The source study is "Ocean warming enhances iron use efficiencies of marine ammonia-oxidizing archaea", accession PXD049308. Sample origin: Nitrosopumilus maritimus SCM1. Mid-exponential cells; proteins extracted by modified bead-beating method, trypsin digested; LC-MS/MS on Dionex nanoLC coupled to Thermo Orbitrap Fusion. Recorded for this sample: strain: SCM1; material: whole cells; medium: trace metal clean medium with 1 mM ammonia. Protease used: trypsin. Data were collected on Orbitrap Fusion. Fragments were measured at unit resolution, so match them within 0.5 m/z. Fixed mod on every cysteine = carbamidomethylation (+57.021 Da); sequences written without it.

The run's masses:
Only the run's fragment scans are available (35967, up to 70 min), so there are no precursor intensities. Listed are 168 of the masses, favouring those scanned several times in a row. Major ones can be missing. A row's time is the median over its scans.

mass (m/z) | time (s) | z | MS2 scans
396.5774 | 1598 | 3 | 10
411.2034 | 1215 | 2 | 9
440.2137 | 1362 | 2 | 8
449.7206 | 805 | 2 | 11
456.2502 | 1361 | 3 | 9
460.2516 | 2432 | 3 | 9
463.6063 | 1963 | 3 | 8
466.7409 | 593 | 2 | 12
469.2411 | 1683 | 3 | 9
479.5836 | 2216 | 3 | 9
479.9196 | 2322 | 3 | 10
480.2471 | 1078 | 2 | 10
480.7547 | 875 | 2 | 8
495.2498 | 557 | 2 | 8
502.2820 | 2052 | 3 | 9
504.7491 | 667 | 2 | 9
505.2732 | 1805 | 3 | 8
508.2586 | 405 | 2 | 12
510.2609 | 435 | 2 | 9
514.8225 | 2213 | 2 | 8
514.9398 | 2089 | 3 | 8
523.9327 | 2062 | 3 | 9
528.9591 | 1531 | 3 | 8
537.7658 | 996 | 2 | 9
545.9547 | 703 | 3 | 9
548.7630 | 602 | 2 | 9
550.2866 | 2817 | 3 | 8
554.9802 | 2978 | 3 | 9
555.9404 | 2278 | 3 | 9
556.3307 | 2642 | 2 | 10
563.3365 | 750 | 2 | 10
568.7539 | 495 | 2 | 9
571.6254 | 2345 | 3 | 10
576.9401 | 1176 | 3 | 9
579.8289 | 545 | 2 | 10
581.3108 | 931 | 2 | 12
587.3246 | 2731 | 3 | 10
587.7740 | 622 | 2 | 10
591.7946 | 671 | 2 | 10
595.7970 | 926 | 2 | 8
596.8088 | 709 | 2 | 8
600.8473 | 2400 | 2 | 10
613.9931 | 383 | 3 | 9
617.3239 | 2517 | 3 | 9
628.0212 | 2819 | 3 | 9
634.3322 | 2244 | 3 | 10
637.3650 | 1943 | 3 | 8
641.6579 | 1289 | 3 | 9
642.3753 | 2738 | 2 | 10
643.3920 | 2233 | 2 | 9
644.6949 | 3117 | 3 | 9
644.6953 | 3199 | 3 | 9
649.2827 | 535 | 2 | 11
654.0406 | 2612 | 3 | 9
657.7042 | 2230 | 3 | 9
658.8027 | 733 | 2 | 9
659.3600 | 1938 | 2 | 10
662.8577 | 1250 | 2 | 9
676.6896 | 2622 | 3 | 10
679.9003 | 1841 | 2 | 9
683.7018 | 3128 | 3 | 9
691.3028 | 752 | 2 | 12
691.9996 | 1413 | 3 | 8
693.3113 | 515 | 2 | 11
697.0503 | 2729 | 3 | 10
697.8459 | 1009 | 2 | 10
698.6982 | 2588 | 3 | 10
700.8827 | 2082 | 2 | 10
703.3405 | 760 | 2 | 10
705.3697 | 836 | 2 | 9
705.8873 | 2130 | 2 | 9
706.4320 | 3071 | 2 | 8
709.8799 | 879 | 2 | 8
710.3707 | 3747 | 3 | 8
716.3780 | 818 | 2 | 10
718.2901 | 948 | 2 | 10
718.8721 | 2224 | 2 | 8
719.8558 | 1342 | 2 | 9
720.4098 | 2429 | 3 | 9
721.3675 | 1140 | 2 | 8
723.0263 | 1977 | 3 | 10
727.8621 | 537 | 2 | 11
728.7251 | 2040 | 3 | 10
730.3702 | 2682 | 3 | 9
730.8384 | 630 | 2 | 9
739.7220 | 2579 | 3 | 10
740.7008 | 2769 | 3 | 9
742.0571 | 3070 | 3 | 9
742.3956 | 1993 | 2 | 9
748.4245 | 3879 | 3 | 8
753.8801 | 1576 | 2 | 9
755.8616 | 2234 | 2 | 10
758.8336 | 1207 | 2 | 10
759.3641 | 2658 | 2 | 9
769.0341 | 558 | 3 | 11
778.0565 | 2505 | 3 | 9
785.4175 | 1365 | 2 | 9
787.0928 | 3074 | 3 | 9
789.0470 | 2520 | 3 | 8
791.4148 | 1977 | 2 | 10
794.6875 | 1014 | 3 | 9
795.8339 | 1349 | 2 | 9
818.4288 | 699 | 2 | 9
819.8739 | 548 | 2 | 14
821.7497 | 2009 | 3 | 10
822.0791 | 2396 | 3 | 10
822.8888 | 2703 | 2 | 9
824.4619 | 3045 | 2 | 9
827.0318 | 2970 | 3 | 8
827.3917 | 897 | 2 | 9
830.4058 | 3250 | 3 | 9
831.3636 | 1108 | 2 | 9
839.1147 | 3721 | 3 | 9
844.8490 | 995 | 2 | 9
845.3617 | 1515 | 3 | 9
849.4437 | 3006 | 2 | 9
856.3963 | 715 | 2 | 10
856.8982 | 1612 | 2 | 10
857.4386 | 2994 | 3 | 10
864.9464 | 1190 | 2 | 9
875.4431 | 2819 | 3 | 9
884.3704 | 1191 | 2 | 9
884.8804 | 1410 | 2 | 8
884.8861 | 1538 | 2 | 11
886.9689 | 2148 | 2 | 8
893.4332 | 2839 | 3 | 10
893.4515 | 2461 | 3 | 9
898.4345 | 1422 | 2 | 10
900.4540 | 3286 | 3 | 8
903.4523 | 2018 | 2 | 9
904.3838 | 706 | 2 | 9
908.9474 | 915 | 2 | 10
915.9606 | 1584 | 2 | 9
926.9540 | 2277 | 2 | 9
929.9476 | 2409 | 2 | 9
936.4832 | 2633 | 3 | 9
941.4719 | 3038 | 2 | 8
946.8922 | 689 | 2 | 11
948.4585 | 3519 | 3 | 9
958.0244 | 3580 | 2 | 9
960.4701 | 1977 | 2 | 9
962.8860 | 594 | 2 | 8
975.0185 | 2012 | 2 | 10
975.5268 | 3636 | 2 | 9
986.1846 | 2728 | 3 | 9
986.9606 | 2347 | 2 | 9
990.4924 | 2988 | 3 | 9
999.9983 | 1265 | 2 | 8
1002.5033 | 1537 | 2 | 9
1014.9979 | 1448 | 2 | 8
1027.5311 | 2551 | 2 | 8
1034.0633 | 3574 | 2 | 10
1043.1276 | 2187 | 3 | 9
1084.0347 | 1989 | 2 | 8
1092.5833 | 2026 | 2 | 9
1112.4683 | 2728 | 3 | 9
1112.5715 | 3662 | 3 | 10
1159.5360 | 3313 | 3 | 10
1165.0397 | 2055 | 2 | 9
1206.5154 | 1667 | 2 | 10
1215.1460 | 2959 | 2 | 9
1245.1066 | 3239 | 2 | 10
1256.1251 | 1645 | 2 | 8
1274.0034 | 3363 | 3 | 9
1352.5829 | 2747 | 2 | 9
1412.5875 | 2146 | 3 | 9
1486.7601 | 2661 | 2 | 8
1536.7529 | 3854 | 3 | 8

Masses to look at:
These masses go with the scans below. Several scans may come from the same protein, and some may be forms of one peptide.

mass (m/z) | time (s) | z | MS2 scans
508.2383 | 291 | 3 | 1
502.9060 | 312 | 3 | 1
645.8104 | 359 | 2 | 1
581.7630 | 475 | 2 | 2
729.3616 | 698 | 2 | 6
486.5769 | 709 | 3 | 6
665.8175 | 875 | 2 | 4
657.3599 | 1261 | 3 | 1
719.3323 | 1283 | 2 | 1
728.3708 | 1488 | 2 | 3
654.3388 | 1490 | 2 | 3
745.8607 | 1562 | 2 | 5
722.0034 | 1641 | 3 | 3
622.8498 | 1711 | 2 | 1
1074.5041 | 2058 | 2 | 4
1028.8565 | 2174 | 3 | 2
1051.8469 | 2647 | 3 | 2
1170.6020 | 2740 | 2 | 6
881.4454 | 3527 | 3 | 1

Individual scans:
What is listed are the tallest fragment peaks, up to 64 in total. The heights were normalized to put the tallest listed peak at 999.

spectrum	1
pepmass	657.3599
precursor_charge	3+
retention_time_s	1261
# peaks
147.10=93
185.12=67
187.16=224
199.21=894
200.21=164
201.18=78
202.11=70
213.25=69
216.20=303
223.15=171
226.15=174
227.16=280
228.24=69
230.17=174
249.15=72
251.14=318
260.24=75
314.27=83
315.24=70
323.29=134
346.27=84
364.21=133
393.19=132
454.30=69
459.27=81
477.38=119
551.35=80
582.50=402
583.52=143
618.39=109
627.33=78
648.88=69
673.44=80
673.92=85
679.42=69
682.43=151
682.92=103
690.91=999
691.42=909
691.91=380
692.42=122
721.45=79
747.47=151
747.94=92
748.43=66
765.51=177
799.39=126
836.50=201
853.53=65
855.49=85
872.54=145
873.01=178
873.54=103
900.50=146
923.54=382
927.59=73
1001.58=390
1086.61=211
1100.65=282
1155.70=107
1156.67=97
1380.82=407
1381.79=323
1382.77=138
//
Assigned peaks: 147.10 (y1) | 260.24 (y2) | 582.50 (y5) | 927.59 (y8) | 1155.70 (y10) | 1380.82 (y12) | 690.91 (y12 2+) | 747.47 (y13 2+) | 872.54 (y15 2+) | 227.16 (b2) | 314.27 (b3) | 477.38 (b4) | 459.27 (b4-H2O) | 199.21 (a2) | 583.52 (y5 iso1) | 1156.67 (y10 iso1) | 1381.79 (y12 iso1)
Leading candidate: LISYIPQNNSEEPPKIK
Chance of being right: 0.99
Source protein: Carboxyl transferase (Nmar_0272, A9A340)

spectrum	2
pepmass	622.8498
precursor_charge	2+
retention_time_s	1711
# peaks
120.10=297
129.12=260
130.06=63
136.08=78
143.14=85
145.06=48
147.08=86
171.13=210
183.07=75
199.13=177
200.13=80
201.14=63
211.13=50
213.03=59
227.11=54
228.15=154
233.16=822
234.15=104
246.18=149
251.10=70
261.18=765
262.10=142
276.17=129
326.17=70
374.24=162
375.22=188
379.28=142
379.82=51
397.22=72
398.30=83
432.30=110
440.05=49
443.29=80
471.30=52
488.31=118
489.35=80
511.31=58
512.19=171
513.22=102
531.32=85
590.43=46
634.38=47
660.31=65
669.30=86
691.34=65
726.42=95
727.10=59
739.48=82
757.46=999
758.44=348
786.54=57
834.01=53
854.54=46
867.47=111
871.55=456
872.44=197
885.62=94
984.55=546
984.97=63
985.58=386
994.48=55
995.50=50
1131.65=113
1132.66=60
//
Assigned peaks: 147.08 (y1) | 246.18 (y2) | 432.30 (y4) | 531.32 (y5) | 660.31 (y6) | 757.46 (y7) | 379.28 (y7 2+) | 871.55 (y8) | 984.55 (y9) | 1131.65 (y10) | 261.18 (b2) | 374.24 (b3) | 488.31 (b4) | 129.12 (y1-H2O) | 228.15 (y2-H2O) | 739.48 (y7-H2O) | 854.54 (y8-NH3) | 471.30 (b4-NH3) | 867.47 (b8-NH3) | 233.16 (a2) | 120.10 (imm. F) | 758.44 (y7 iso1) | 872.44 (y8 iso1) | 1132.66 (y10 iso1)
Leading candidate: IFLNPEVADVK
Chance of being right: 0.99
Source protein: Flap endonuclease 1 (fen, A9A4B0)

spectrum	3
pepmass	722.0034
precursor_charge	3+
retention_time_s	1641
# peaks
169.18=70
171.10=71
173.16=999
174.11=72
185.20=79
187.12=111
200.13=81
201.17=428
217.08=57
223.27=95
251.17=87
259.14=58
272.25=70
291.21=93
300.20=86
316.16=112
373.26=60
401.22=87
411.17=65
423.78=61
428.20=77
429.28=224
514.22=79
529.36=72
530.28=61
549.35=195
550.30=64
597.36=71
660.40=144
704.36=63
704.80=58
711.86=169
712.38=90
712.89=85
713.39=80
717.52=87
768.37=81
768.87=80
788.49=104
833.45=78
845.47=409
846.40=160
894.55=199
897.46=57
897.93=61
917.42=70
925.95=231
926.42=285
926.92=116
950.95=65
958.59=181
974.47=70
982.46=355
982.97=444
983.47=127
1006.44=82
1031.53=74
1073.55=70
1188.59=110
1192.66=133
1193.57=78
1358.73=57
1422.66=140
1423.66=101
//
Assigned peaks: 291.21 (y3) | 428.20 (y4) | 529.36 (y5) | 660.40 (y6) | 788.49 (y8) | 845.47 (y9) | 1188.59 (y12) | 1422.66 (y14) | 711.86 (y14 2+) | 768.37 (y15 2+) | 897.46 (y17 2+) | 925.95 (y18 2+) | 982.46 (y19 2+) | 201.17 (b2) | 717.52 (b14 2+) | 411.17 (y4-NH3) | 1358.73 (b13-H2O) | 173.16 (a2) | 958.59 (y10 or b9-H2O) | 846.40 (y9 iso1) | 1423.66 (y14 iso1)
Leading candidate: TVLGEEISM(ox)DDLGGAMTHGSK
Chance of being right: 0.99
Source protein: Carboxyl transferase (Nmar_0272, A9A340)

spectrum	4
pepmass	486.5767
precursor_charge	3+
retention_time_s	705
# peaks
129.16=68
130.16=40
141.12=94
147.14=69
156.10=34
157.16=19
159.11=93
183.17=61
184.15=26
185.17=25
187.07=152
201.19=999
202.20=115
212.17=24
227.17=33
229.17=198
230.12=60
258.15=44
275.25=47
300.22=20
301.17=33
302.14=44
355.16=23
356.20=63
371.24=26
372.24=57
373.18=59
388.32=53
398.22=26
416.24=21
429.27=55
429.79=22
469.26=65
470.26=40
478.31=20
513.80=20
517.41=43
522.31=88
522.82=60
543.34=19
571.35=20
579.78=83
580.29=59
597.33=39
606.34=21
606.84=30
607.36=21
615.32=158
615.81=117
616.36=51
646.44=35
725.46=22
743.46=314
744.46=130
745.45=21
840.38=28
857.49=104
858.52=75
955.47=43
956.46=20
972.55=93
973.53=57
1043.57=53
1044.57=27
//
Assigned peaks: 147.14 (y1) | 275.25 (y2) | 388.32 (y3) | 517.41 (y4) | 646.44 (y5) | 743.46 (y6) | 372.24 (y6 2+) | 857.49 (y7) | 429.27 (y7 2+) | 972.55 (y8) | 1043.57 (y9) | 522.31 (y9 2+) | 579.78 (y10 2+) | 615.32 (y11 2+) | 229.17 (b2) | 300.22 (b3) | 301.17 (b6 2+) | 129.16 (y1-H2O) | 725.46 (y6-H2O) | 955.47 (y8-NH3) | 201.19 (a2) | 744.46 (y6 iso1) | 956.46 (y8-NH3 iso1) | 973.53 (y8 iso1) | 1044.57 (y9 iso1)
Leading candidate: DLADADNPEELKK
Chance of being right: 0.99
Source protein: Carboxyl transferase (Nmar_0272, A9A340)

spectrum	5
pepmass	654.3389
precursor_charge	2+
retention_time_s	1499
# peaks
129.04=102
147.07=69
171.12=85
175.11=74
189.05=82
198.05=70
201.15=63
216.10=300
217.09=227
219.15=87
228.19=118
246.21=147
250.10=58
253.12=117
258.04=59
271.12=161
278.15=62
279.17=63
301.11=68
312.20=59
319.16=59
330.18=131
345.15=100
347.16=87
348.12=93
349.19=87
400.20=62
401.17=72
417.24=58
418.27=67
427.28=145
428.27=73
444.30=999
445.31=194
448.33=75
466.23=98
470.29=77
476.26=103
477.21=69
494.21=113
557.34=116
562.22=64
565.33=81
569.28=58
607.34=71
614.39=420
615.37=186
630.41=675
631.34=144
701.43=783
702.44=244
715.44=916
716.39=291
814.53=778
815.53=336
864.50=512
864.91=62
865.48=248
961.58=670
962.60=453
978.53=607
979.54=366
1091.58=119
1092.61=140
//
Assigned peaks: 147.07 (y1) | 246.21 (y2) | 345.15 (y3) | 557.34 (y5) | 614.39 (y6) | 715.44 (y7) | 814.53 (y8) | 961.58 (y9) | 1092.61 (y10) | 129.04 (b2) | 216.10 (b3) | 347.16 (b4) | 494.21 (b5) | 228.19 (y2-H2O) | 198.05 (b3-H2O) | 330.18 (b4-NH3) | 476.26 (b5-H2O) | 319.16 (a4) | 466.23 (a5) | 565.33 (a6) | 615.37 (y6 iso1) | 716.39 (y7 iso1) | 815.53 (y8 iso1) | 962.60 (y9 iso1)
Leading candidate: AGSMFVTGPDVVK
Chance of being right: 0.99
Source protein: Carboxyl transferase (Nmar_0272, A9A340)

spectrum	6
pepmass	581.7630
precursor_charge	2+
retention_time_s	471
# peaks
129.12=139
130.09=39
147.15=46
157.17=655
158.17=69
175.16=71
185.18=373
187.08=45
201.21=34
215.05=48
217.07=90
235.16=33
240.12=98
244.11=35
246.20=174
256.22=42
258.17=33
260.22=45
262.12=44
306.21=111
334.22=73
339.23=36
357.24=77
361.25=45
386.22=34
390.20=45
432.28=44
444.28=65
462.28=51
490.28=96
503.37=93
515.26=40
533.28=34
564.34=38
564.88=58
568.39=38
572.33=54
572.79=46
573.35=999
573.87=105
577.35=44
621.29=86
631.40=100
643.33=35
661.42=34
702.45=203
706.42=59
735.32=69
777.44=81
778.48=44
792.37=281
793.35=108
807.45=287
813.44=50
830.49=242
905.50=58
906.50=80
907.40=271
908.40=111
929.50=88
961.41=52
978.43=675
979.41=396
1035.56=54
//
Assigned peaks: 175.16 (y1) | 246.20 (y2) | 361.25 (y3) | 490.28 (y4) | 621.29 (y5) | 735.32 (y6) | 792.37 (y7) | 907.40 (y8) | 978.43 (y9) | 185.18 (b2) | 256.22 (b3) | 961.41 (y9-NH3) | 157.17 (a2 or y1-H2O) | 572.79 (parent-H2O 2+) | 793.35 (y7 iso1) | 908.40 (y8 iso1) | 979.41 (y9 iso1)
Leading candidate: AIADGNMEDAR
Chance of being right: 0.99
Source protein: Flap endonuclease 1 (fen, A9A4B0)

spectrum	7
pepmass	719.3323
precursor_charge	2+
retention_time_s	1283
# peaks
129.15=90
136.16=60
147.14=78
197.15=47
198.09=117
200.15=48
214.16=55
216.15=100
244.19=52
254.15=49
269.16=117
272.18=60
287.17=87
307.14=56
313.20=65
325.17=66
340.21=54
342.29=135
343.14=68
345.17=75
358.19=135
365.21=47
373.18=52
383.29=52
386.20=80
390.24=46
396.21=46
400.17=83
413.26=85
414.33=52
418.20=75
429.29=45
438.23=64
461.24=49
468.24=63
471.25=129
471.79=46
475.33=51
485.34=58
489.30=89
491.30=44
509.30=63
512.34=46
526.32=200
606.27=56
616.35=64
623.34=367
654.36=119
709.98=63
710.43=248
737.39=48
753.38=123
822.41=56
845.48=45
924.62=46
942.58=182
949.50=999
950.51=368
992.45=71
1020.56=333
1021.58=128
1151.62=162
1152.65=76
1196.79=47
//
Assigned peaks: 147.14 (y1) | 307.14 (y2) | 438.23 (y3) | 654.36 (y5) | 753.38 (y6) | 949.50 (y8) | 475.33 (y8 2+) | 1020.56 (y9) | 1151.62 (y10) | 129.15 (b2) | 216.15 (b3) | 287.17 (b4) | 418.20 (b5) | 489.30 (b6) | 198.09 (b3-H2O) | 269.16 (b4-H2O) | 400.17 (b5-H2O) | 471.25 (b6-H2O) | 390.24 (a5) | 461.24 (a6) | 710.43 (parent-H2O 2+) | 950.51 (y8 iso1) | 1021.58 (y9 iso1) | 1152.65 (y10 iso1)
Leading candidate: AGSAMAPVVSEMCK
Chance of being right: 0.99
Source protein: Tubulin/FtsZ GTPase (Nmar_1262, A9A1H9)

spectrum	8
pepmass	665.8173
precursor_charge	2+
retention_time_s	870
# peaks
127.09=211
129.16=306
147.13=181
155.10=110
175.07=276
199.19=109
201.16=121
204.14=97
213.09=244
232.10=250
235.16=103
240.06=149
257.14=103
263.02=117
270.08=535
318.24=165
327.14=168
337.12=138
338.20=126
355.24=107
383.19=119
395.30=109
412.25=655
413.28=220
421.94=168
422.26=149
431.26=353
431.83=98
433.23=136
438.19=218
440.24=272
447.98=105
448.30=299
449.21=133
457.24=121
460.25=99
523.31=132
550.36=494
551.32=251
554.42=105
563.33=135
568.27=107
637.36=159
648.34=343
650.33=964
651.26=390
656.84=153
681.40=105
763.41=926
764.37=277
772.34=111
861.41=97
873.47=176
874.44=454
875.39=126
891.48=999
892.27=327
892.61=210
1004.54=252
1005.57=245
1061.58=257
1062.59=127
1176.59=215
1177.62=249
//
Assigned peaks: 175.07 (y1) | 232.10 (y2) | 448.30 (y4) | 563.33 (y5) | 650.33 (y6) | 763.41 (y7) | 891.48 (y8) | 1004.54 (y9) | 1061.58 (y10) | 1176.59 (y11) | 637.36 (y12 2+) | 155.10 (b2) | 270.08 (b3) | 327.14 (b4) | 440.24 (b5) | 568.27 (b6) | 681.40 (b7) | 431.26 (y4-NH3) | 873.47 (y8-H2O) | 874.44 (y8-NH3) | 422.26 (b5-H2O) | 550.36 (b6-H2O) | 127.09 (a2) | 412.25 (a5) | 656.84 (parent-H2O 2+) | 651.26 (y6 iso1) | 764.37 (y7 iso1) | 875.39 (y8-NH3 iso1) | 1062.59 (y10 iso1)
Leading candidate: GPDGLQLSDSEGR
Chance of being right: 0.99
Source protein: Flap endonuclease 1 (fen, A9A4B0)

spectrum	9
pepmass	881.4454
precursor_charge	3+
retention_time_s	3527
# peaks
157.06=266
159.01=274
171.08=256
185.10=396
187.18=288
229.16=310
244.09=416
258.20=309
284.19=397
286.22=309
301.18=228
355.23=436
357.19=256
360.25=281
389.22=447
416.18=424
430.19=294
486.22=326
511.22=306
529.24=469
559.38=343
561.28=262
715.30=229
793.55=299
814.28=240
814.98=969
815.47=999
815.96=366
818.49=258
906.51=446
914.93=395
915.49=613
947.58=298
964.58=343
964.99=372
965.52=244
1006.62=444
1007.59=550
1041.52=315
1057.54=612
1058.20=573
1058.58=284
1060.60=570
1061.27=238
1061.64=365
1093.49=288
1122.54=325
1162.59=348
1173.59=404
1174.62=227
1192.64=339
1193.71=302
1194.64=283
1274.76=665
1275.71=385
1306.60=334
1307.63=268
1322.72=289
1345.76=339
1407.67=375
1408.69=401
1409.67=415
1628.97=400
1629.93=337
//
Assigned peaks: 360.25 (y3) | 818.49 (y7) | 947.58 (y8) | 1060.60 (y9) | 1173.59 (y10) | 1274.76 (y11) | 1345.76 (y12) | 1628.97 (y14) | 814.98 (y14 2+) | 914.93 (y16 2+) | 964.99 (y17 2+) | 1057.54 (y18 2+) | 286.22 (b3) | 529.24 (b6) | 715.30 (b7) | 814.28 (b8) | 157.06 (y1-H2O) | 258.20 (a3) | 430.19 (a5) | 511.22 (b6-H2O or y13 3+) | 1093.49 (b11-H2O or y19 2+) | 159.01 (imm. W) | 1174.62 (y10 iso1) | 1275.71 (y11 iso1) | 1629.93 (y14 iso1)
Leading candidate: GDIDGAWVAEPWATILETELDGKR
Chance of being right: 0.99
Source protein: Aliphatic sulfonates family ABC transporter, periplsmic ligand-binding protein (Nmar_1285, A9A1K2)

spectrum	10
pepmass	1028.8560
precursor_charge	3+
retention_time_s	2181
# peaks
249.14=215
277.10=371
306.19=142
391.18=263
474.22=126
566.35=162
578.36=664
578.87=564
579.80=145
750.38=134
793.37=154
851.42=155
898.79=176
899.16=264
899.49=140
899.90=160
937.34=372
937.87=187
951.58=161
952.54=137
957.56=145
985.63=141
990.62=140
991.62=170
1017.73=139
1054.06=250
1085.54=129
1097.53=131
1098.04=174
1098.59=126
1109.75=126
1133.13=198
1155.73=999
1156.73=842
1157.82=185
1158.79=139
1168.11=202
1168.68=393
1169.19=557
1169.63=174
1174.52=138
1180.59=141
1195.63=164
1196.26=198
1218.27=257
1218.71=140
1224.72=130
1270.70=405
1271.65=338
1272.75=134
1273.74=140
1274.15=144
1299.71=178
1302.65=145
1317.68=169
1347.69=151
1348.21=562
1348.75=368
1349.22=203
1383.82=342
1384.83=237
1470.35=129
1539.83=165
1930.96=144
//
Assigned peaks: 1155.73 (y10) | 578.36 (y10 2+) | 1270.70 (y11) | 1383.82 (y12) | 1097.53 (y20 2+) | 1168.11 (y22 2+) | 277.10 (b2) | 391.18 (b3) | 750.38 (b6) | 851.42 (b16 2+) | 249.14 (a2) | 1347.69 (y25 2+ or b25-H2O 2+) | 1156.73 (y10 iso1) | 1271.65 (y11 iso1) | 1384.83 (y12 iso1)
Leading candidate: FENPYVAASHGTVDNVIDPAETRPMLIK
Chance of being right: 0.90
Source protein: Carboxyl transferase (Nmar_0272, A9A340)

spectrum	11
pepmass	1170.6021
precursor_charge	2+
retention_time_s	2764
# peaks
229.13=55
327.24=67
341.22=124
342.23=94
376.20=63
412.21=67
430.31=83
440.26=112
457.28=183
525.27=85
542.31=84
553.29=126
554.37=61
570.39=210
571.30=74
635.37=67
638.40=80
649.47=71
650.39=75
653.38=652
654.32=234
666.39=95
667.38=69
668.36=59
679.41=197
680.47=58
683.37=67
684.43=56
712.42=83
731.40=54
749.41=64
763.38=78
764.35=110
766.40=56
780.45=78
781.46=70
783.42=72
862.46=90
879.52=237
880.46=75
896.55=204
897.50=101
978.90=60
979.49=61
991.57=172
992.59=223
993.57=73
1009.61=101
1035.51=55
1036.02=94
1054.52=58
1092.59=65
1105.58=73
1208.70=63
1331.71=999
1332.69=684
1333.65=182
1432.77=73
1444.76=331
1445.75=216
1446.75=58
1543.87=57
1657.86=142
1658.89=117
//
Assigned peaks: 653.38 (y5) | 781.46 (y6) | 991.57 (y8) | 1105.58 (y9) | 1331.71 (y11) | 1444.76 (y12) | 1543.87 (y13) | 1657.86 (y14) | 229.13 (b2) | 457.28 (b4) | 570.39 (b5) | 683.37 (b6) | 896.55 (b8) | 1009.61 (b9) | 376.20 (y3-NH3) | 635.37 (y5-H2O) | 763.38 (y6-H2O) | 764.35 (y6-NH3) | 440.26 (b4-NH3) | 553.29 (b5-NH3) | 666.39 (b6-NH3) | 780.45 (b7-NH3) | 879.52 (b8-NH3) | 992.59 (b9-NH3) | 542.31 (a5) | 554.37 (b5-NH3 iso1) | 571.30 (b5 iso1) | 654.32 (y5 iso1) | 880.46 (b8-NH3 iso1) | 897.50 (b8 iso1) | 993.57 (b9-NH3 iso1) | 1332.69 (y11 iso1) | 1445.75 (y12 iso1) | 1658.89 (y14 iso1)
Leading candidate: LDNNLINVIPENPLQPYDMK
Chance of being right: 0.99
Source protein: Carboxyl transferase (Nmar_0272, A9A340)

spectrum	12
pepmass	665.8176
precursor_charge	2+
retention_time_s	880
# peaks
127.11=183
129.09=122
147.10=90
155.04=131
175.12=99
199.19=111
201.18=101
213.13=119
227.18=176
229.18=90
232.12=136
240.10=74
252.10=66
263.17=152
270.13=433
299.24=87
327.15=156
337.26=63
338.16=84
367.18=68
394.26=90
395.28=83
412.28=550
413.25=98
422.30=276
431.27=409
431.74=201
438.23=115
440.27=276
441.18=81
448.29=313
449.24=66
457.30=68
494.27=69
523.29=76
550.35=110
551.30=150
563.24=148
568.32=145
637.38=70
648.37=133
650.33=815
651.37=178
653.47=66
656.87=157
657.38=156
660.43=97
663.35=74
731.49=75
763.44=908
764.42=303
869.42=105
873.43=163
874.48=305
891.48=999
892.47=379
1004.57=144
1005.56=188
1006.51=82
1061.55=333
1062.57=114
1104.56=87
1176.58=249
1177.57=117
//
The same precursor as scan 8 and at about the same time. Recurring here: scan 8's y5, y6, y7, y8, y9, y10, y11 and y12 2+.
Assigned peaks: 175.12 (y1) | 232.12 (y2) | 448.29 (y4) | 563.24 (y5) | 650.33 (y6) | 763.44 (y7) | 891.48 (y8) | 1004.57 (y9) | 1061.55 (y10) | 1176.58 (y11) | 637.38 (y12 2+) | 155.04 (b2) | 270.13 (b3) | 327.15 (b4) | 440.27 (b5) | 568.32 (b6) | 431.27 (y4-NH3) | 873.43 (y8-H2O) | 874.48 (y8-NH3) | 252.10 (b3-H2O) | 422.30 (b5-H2O) | 550.35 (b6-H2O) | 551.30 (b6-NH3) | 663.35 (b7-H2O) | 127.11 (a2) | 299.24 (a4) | 412.28 (a5) | 653.47 (a7) | 656.87 (parent-H2O 2+) | 441.18 (b5 iso1) | 449.24 (y4 iso1) | 651.37 (y6 iso1) | 764.42 (y7 iso1) | 892.47 (y8 iso1) | 1062.57 (y10 iso1) | 1177.57 (y11 iso1)
Leading candidate: GPDGLQLSDSEGR
Chance of being right: 0.99
Source protein: Flap endonuclease 1 (fen, A9A4B0)

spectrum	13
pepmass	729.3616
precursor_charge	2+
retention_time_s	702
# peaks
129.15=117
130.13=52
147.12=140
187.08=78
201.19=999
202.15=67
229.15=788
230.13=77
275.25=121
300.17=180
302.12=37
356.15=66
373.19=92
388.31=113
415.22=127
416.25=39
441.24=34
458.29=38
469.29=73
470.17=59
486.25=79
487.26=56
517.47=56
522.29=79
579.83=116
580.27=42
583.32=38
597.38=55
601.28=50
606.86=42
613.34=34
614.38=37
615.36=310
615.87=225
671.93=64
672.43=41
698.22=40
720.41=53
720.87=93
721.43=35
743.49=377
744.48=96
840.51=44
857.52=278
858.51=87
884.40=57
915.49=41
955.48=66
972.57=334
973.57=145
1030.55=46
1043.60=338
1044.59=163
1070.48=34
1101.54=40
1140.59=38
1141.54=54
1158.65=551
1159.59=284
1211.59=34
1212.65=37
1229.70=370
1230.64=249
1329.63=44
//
The same neutral mass as scan 4, in a different charge state and at about the same time. Shared peaks include scan 4's y4, y6, y7, y8, y9, y9 2+, y10 2+ and y11 2+.
Assigned peaks: 147.12 (y1) | 275.25 (y2) | 388.31 (y3) | 517.47 (y4) | 743.49 (y6) | 857.52 (y7) | 972.57 (y8) | 1043.60 (y9) | 522.29 (y9 2+) | 1158.65 (y10) | 579.83 (y10 2+) | 1229.70 (y11) | 615.36 (y11 2+) | 671.93 (y12 2+) | 229.15 (b2) | 300.17 (b3) | 415.22 (b4) | 486.25 (b5) | 601.28 (b6) | 1070.48 (b10) | 129.15 (y1-H2O) | 840.51 (y7-NH3) | 955.48 (y8-NH3) | 1140.59 (y10-H2O) | 1141.54 (y10-NH3) | 1211.59 (y11-H2O) | 1212.65 (y11-NH3) | 583.32 (b6-H2O) | 698.22 (b7-NH3) | 201.19 (a2) | 458.29 (a5) | 720.41 (parent-H2O 2+) | 416.25 (b4 iso1) | 744.48 (y6 iso1) | 858.51 (y7 iso1) | 973.57 (y8 iso1) | 1044.59 (y9 iso1) | 1159.59 (y10 iso1) | 1230.64 (y11 iso1)
Leading candidate: DLADADNPEELKK
Chance of being right: 0.99
Source protein: Carboxyl transferase (Nmar_0272, A9A340)

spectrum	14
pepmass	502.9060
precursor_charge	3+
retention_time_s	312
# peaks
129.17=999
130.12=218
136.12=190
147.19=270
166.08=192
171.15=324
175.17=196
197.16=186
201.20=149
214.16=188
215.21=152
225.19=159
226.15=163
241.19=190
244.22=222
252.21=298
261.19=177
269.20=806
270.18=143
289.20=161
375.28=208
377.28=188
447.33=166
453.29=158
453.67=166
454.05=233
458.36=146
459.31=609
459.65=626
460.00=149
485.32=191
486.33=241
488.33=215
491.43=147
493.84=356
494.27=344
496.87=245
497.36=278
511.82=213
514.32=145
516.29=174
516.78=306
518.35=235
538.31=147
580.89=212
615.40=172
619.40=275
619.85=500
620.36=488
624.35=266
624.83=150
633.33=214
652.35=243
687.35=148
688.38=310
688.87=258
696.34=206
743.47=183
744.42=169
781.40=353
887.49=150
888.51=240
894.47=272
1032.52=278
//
Assigned peaks: 147.19 (y1) | 261.19 (y2) | 375.28 (y3) | 538.31 (y4) | 652.35 (y5) | 781.40 (y6) | 894.47 (y7) | 511.82 (y8 2+) | 619.85 (y10 2+) | 688.38 (y11 2+) | 459.65 (y11 3+) | 269.20 (b2) | 129.17 (y1-H2O) | 244.22 (y2-NH3) | 241.19 (a2) | 485.32 (b4 or b8 2+) | 136.12 (imm. Y)
Leading candidate: MHSEKLENYNNK
Chance of being right: 0.99
Source protein: Carboxyl transferase (Nmar_0272, A9A340)

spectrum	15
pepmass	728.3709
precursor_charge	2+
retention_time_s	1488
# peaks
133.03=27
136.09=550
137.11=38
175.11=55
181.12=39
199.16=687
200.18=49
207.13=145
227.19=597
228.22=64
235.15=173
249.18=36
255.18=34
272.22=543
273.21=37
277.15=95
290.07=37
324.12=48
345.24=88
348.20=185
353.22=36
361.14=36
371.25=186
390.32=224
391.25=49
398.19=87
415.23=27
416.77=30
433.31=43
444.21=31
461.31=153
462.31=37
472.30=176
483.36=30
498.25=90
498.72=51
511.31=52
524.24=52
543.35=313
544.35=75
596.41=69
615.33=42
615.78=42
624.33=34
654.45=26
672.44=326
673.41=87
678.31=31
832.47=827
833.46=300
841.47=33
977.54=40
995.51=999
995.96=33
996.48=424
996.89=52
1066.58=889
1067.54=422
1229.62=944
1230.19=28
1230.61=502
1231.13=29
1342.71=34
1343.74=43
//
Assigned peaks: 175.11 (y1) | 272.22 (y2) | 371.25 (y3) | 472.30 (y4) | 543.35 (y5) | 672.44 (y6) | 832.47 (y7) | 416.77 (y7 2+) | 995.51 (y8) | 498.25 (y8 2+) | 1066.58 (y9) | 1229.62 (y10) | 615.33 (y10 2+) | 1342.71 (y11) | 227.19 (b2) | 390.32 (b3) | 461.31 (b4) | 624.33 (b5) | 255.18 (y2-NH3) | 353.22 (y3-H2O) | 654.45 (y6-H2O) | 977.54 (y8-H2O) | 199.16 (a2) | 433.31 (a4) | 596.41 (a5) | 136.09 (imm. Y) | 391.25 (b3 iso1) | 462.31 (b4 iso1) | 544.35 (y5 iso1) | 673.41 (y6 iso1) | 833.46 (y7 iso1) | 1067.54 (y9 iso1)
Leading candidate: LLYAYCEATVPR
Chance of being right: 0.99
Source protein: Carboxyl transferase (Nmar_0272, A9A340)

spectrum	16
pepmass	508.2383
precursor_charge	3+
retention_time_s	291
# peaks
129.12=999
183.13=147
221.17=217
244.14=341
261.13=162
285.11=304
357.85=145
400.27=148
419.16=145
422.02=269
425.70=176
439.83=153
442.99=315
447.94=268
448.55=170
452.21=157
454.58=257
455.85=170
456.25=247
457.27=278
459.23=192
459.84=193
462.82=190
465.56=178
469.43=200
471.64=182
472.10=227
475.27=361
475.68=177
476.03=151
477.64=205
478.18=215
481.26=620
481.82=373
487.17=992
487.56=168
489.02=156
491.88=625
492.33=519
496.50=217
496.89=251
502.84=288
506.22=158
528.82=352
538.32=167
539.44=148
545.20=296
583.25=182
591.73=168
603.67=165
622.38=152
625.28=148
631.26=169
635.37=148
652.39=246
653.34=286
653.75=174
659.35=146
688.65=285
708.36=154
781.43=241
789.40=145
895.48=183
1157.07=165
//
Against scan 14, the neutral mass is about 16.00 Da heavier. The peaks in common include scan 14's y2, y4, y5, y6 and y11 2+. Shifted by that mass: that scan's b2 to 285.11.
Assigned peaks: 261.13 (y2) | 538.32 (y4) | 652.39 (y5) | 781.43 (y6) | 447.94 (y7 2+) | 688.65 (y11 2+) | 285.11 (b2) | 129.12 (y1-H2O) | 635.37 (y5-NH3)
Leading candidate: M(ox)HSEKLENYNNK
Chance of being right: 0.90
Source protein: Carboxyl transferase (Nmar_0272, A9A340)

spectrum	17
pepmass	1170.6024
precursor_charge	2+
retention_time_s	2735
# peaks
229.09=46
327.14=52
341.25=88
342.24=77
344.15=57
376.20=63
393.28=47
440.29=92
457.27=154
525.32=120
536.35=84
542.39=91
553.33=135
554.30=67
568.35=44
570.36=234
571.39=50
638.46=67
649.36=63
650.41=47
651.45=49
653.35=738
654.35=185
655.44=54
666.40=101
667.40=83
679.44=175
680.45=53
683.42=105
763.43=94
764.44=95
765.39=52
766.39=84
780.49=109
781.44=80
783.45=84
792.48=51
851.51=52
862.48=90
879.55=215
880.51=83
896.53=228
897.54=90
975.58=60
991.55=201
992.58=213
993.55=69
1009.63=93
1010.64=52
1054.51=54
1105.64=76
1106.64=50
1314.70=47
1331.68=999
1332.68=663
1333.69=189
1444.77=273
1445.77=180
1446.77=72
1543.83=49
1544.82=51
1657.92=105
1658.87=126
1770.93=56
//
The same precursor as scan 11 and at about the same time. The peaks in common include scan 11's y5, y6, y8, y9, y11, y12, y13 and y14.
Assigned peaks: 393.28 (y3) | 653.35 (y5) | 781.44 (y6) | 991.55 (y8) | 1105.64 (y9) | 1331.68 (y11) | 1444.77 (y12) | 1543.83 (y13) | 1657.92 (y14) | 1770.93 (y15) | 229.09 (b2) | 457.27 (b4) | 570.36 (b5) | 683.42 (b6) | 896.53 (b8) | 1009.63 (b9) | 1106.64 (b10) | 1446.77 (b13) | 376.20 (y3-NH3) | 764.44 (y6-NH3) | 1314.70 (y11-NH3) | 440.29 (b4-NH3) | 553.33 (b5-NH3) | 666.40 (b6-NH3) | 780.49 (b7-NH3) | 879.55 (b8-NH3) | 992.58 (b9-NH3) | 542.39 (a5) | 763.43 (y6-H2O or y13-H2O 2+) | 571.39 (b5 iso1) | 654.35 (y5 iso1) | 765.39 (y6-NH3 iso1) | 880.51 (b8-NH3 iso1) | 897.54 (b8 iso1) | 993.55 (b9-NH3 iso1) | 1010.64 (b9 iso1) | 1332.68 (y11 iso1) | 1445.77 (y12 iso1) | 1544.82 (y13 iso1) | 1658.87 (y14 iso1)
Leading candidate: LDNNLINVIPENPLQPYDMK
Chance of being right: 0.99
Source protein: Carboxyl transferase (Nmar_0272, A9A340)

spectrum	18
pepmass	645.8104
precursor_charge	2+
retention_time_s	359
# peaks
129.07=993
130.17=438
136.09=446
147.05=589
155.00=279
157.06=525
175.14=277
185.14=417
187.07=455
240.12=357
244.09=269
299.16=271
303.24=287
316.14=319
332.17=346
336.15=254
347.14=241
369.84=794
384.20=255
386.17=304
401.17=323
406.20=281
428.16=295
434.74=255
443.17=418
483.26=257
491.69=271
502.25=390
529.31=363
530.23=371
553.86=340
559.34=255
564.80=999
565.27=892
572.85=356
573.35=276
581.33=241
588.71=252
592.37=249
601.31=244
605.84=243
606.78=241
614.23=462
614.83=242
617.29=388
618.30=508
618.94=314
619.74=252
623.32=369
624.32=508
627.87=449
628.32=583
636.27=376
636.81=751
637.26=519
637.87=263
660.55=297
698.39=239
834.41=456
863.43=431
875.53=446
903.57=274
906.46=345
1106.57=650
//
Compared with scan 6, the neutral mass is about 128.09 Da heavier. Recurring here: that scan's b2. Shifted by that mass: that scan's y1 to 303.24 (y2 here), y4 to 618.30 (y5 here), y6 to 863.43 (y7 here), y9 to 1106.57 (y10 here).
Assigned peaks: 147.05 (y1) | 303.24 (y2) | 618.30 (y5) | 863.43 (y7) | 1106.57 (y10) | 553.86 (y10 2+) | 185.14 (b2) | 428.16 (b5) | 129.07 (y1-H2O) | 157.06 (a2) | 601.31 (y5-NH3 or y11-H2O 2+) | 636.81 (parent-H2O 2+)
Leading candidate: AIADGNMEDARK
Chance of being right: 0.90
Source protein: Flap endonuclease 1 (fen, A9A4B0)

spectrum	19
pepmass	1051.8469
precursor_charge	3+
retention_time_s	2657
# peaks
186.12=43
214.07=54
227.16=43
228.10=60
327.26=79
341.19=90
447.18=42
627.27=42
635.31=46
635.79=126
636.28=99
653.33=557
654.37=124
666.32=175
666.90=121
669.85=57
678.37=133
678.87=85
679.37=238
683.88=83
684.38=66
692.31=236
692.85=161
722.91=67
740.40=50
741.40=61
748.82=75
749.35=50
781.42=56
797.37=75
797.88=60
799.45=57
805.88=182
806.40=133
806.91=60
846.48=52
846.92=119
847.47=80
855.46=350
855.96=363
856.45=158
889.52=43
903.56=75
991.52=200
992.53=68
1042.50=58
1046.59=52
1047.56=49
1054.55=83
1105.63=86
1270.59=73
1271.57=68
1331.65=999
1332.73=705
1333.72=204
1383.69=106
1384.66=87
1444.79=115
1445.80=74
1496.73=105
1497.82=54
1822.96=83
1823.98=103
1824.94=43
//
Relative to scan 17, this peptide measures about 813.33 Da heavier. Shared peaks include that scan's y5, y6, y8, y9, y11 and y12. Moved by the same mass: that scan's b2 to 1042.50 (b9 here), b4 to 1270.59 (b11 here), b5 to 1383.69 (b12 here), b6 to 1496.73 (b13 here), b9 to 1822.96 (b16 here).
Assigned peaks: 653.33 (y5) | 327.26 (y5 2+) | 781.42 (y6) | 991.52 (y8) | 1105.63 (y9) | 1331.65 (y11) | 666.32 (y11 2+) | 1444.79 (y12) | 722.91 (y12 2+) | 447.18 (b4) | 1042.50 (b9) | 1270.59 (b11) | 635.79 (b11 2+) | 1383.69 (b12) | 692.31 (b12 2+) | 1496.73 (b13) | 748.82 (b13 2+) | 805.88 (b14 2+) | 855.46 (b15 2+) | 1822.96 (b16) | 635.31 (y5-H2O) | 846.48 (b15-H2O 2+) | 654.37 (y5 iso1) | 992.53 (y8 iso1) | 1271.57 (b11 iso1) | 1332.73 (y11 iso1) | 1384.66 (b12 iso1) | 1445.80 (y12 iso1) | 1497.82 (b13 iso1) | 1823.98 (b16 iso1)
Leading candidate: TDDDPNRLDNNLINVIPENPLQPYDMK
Chance of being right: 0.90
Source protein: Carboxyl transferase (Nmar_0272, A9A340)

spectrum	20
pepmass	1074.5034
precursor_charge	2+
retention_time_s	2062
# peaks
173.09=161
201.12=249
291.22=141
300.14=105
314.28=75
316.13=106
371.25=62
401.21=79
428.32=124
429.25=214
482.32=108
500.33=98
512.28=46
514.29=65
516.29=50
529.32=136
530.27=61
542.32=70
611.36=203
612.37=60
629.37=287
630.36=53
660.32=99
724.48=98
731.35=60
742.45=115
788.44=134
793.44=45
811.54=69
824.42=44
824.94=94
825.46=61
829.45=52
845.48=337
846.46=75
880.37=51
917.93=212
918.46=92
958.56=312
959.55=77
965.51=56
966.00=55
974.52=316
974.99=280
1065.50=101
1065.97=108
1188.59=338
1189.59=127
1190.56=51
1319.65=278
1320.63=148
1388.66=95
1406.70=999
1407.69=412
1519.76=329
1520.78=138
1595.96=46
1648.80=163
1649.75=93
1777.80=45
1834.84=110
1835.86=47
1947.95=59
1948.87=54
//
Against scan 3, the neutral mass is about 16.00 Da lighter. Recurring here: scan 3's b2, y3, y4, y5, y8, y9 and y12. Shifted by that mass, divided by the ion's charge: that scan's y14 to 1406.70, y18 2+ to 917.93, y19 2+ to 974.52.
Assigned peaks: 291.22 (y3) | 428.32 (y4) | 529.32 (y5) | 731.35 (y7) | 788.44 (y8) | 845.48 (y9) | 958.56 (y10) | 1188.59 (y12) | 1319.65 (y13) | 1406.70 (y14) | 1519.76 (y15) | 1648.80 (y16) | 824.94 (y16 2+) | 1777.80 (y17) | 1834.84 (y18) | 917.93 (y18 2+) | 1947.95 (y19) | 974.52 (y19 2+) | 201.12 (b2) | 314.28 (b3) | 371.25 (b4) | 500.33 (b5) | 629.37 (b6) | 742.45 (b7) | 829.45 (b8) | 1190.56 (b11) | 512.28 (y5-NH3) | 1388.66 (y14-H2O) | 880.37 (y17-H2O 2+) | 965.51 (y19-H2O 2+) | 482.32 (b5-H2O) | 611.36 (b6-H2O) | 724.48 (b7-H2O) | 811.54 (b8-H2O) | 173.09 (a2) | 660.32 (y6 or y13 2+) | 1065.50 (parent-H2O 2+) | 530.27 (y5 iso1) | 630.36 (b6 iso1) | 846.46 (y9 iso1) | 959.55 (y10 iso1) | 1189.59 (y12 iso1) | 1320.63 (y13 iso1) | 1407.69 (y14 iso1) | 1520.78 (y15 iso1) | 1649.75 (y16 iso1) | 1835.86 (y18 iso1) | 1948.87 (y19 iso1)
Leading candidate: TVLGEEISMDDLGGAMTHGSK
Chance of being right: 0.99
Source protein: Carboxyl transferase (Nmar_0272, A9A340)

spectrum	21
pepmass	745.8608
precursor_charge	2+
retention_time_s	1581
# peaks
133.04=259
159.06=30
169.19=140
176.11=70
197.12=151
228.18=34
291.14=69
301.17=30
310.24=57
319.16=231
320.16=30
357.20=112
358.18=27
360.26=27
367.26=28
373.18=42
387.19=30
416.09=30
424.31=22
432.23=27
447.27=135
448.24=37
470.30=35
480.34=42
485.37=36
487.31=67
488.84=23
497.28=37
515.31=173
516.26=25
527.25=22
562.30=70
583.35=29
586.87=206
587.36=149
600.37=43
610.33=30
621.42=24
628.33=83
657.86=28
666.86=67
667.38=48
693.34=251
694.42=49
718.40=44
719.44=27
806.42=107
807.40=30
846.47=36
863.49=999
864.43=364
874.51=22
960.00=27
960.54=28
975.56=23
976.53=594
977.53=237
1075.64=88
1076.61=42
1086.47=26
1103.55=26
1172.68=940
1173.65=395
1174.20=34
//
Assigned peaks: 360.26 (y4) | 447.27 (y5) | 562.30 (y6) | 693.34 (y7) | 806.42 (y8) | 863.49 (y9) | 432.23 (y9 2+) | 976.53 (y10) | 488.84 (y10 2+) | 1075.64 (y11) | 1172.68 (y12) | 586.87 (y12 2+) | 666.86 (y13 2+) | 159.06 (b2) | 319.16 (b3) | 416.09 (b4) | 515.31 (b5) | 628.33 (b6) | 228.18 (y2-H2O) | 846.47 (y9-NH3) | 301.17 (b3-H2O) | 497.28 (b5-H2O) | 610.33 (b6-H2O) | 667.38 (b7-H2O) | 291.14 (a3) | 487.31 (a5) | 600.37 (a6) | 1103.55 (a11) | 448.24 (y5 iso1) | 516.26 (b5 iso1) | 694.42 (y7 iso1) | 807.40 (y8 iso1) | 864.43 (y9 iso1) | 977.53 (y10 iso1) | 1076.61 (y11 iso1) | 1173.65 (y12 iso1)
Leading candidate: TGCPVIGIMDSGGAR
Chance of being right: 0.99
Source protein: Carboxyl transferase (Nmar_0272, A9A340)

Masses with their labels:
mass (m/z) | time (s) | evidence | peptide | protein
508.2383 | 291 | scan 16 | M(ox)HSEKLENYNNK | Carboxyl transferase (A9A340)
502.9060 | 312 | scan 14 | MHSEKLENYNNK | Carboxyl transferase (A9A340)
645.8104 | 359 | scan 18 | AIADGNMEDARK | fen
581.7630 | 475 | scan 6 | AIADGNMEDAR | fen
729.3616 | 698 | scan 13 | DLADADNPEELKK | Carboxyl transferase (A9A340)
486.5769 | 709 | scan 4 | DLADADNPEELKK | Carboxyl transferase (A9A340)
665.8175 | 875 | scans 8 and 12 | GPDGLQLSDSEGR | fen
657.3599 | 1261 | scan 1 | LISYIPQNNSEEPPKIK | Carboxyl transferase (A9A340)
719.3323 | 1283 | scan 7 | AGSAMAPVVSEMCK | Tubulin/FtsZ GTPase (A9A1H9)
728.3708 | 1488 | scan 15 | LLYAYCEATVPR | Carboxyl transferase (A9A340)
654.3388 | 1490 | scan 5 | AGSMFVTGPDVVK | Carboxyl transferase (A9A340)
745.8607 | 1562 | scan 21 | TGCPVIGIMDSGGAR | Carboxyl transferase (A9A340)
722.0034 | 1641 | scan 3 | TVLGEEISM(ox)DDLGGAMTHGSK | Carboxyl transferase (A9A340)
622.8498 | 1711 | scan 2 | IFLNPEVADVK | fen
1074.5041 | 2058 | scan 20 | TVLGEEISMDDLGGAMTHGSK | Carboxyl transferase (A9A340)
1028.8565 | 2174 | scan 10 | FENPYVAASHGTVDNVIDPAETRPMLIK | Carboxyl transferase (A9A340)
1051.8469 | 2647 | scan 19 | TDDDPNRLDNNLINVIPENPLQPYDMK | Carboxyl transferase (A9A340)
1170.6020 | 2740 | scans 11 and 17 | LDNNLINVIPENPLQPYDMK | Carboxyl transferase (A9A340)
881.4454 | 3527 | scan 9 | GDIDGAWVAEPWATILETELDGKR | Aliphatic sulfonates family ABC transporter, periplsmic ligand-binding protein (A9A1K2)

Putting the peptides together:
- Scans 1, 3, 4, 5, 10, 11, 13, 14, 15, 16, 17, 19, 20 and 21: 10 peptides of Carboxyl transferase (Nmar_0272, A9A340). These scans cover residues 1-12, 119-133, 188-221, 242-285, 383-394, 444-456 and 466-493 of its 515 residues.
- Scans 2, 6, 8, 12 and 18: 4 peptides of Flap endonuclease 1 (fen, A9A4B0). These scans cover residues 41-53, 108-119 and 281-291 of its 340 residues.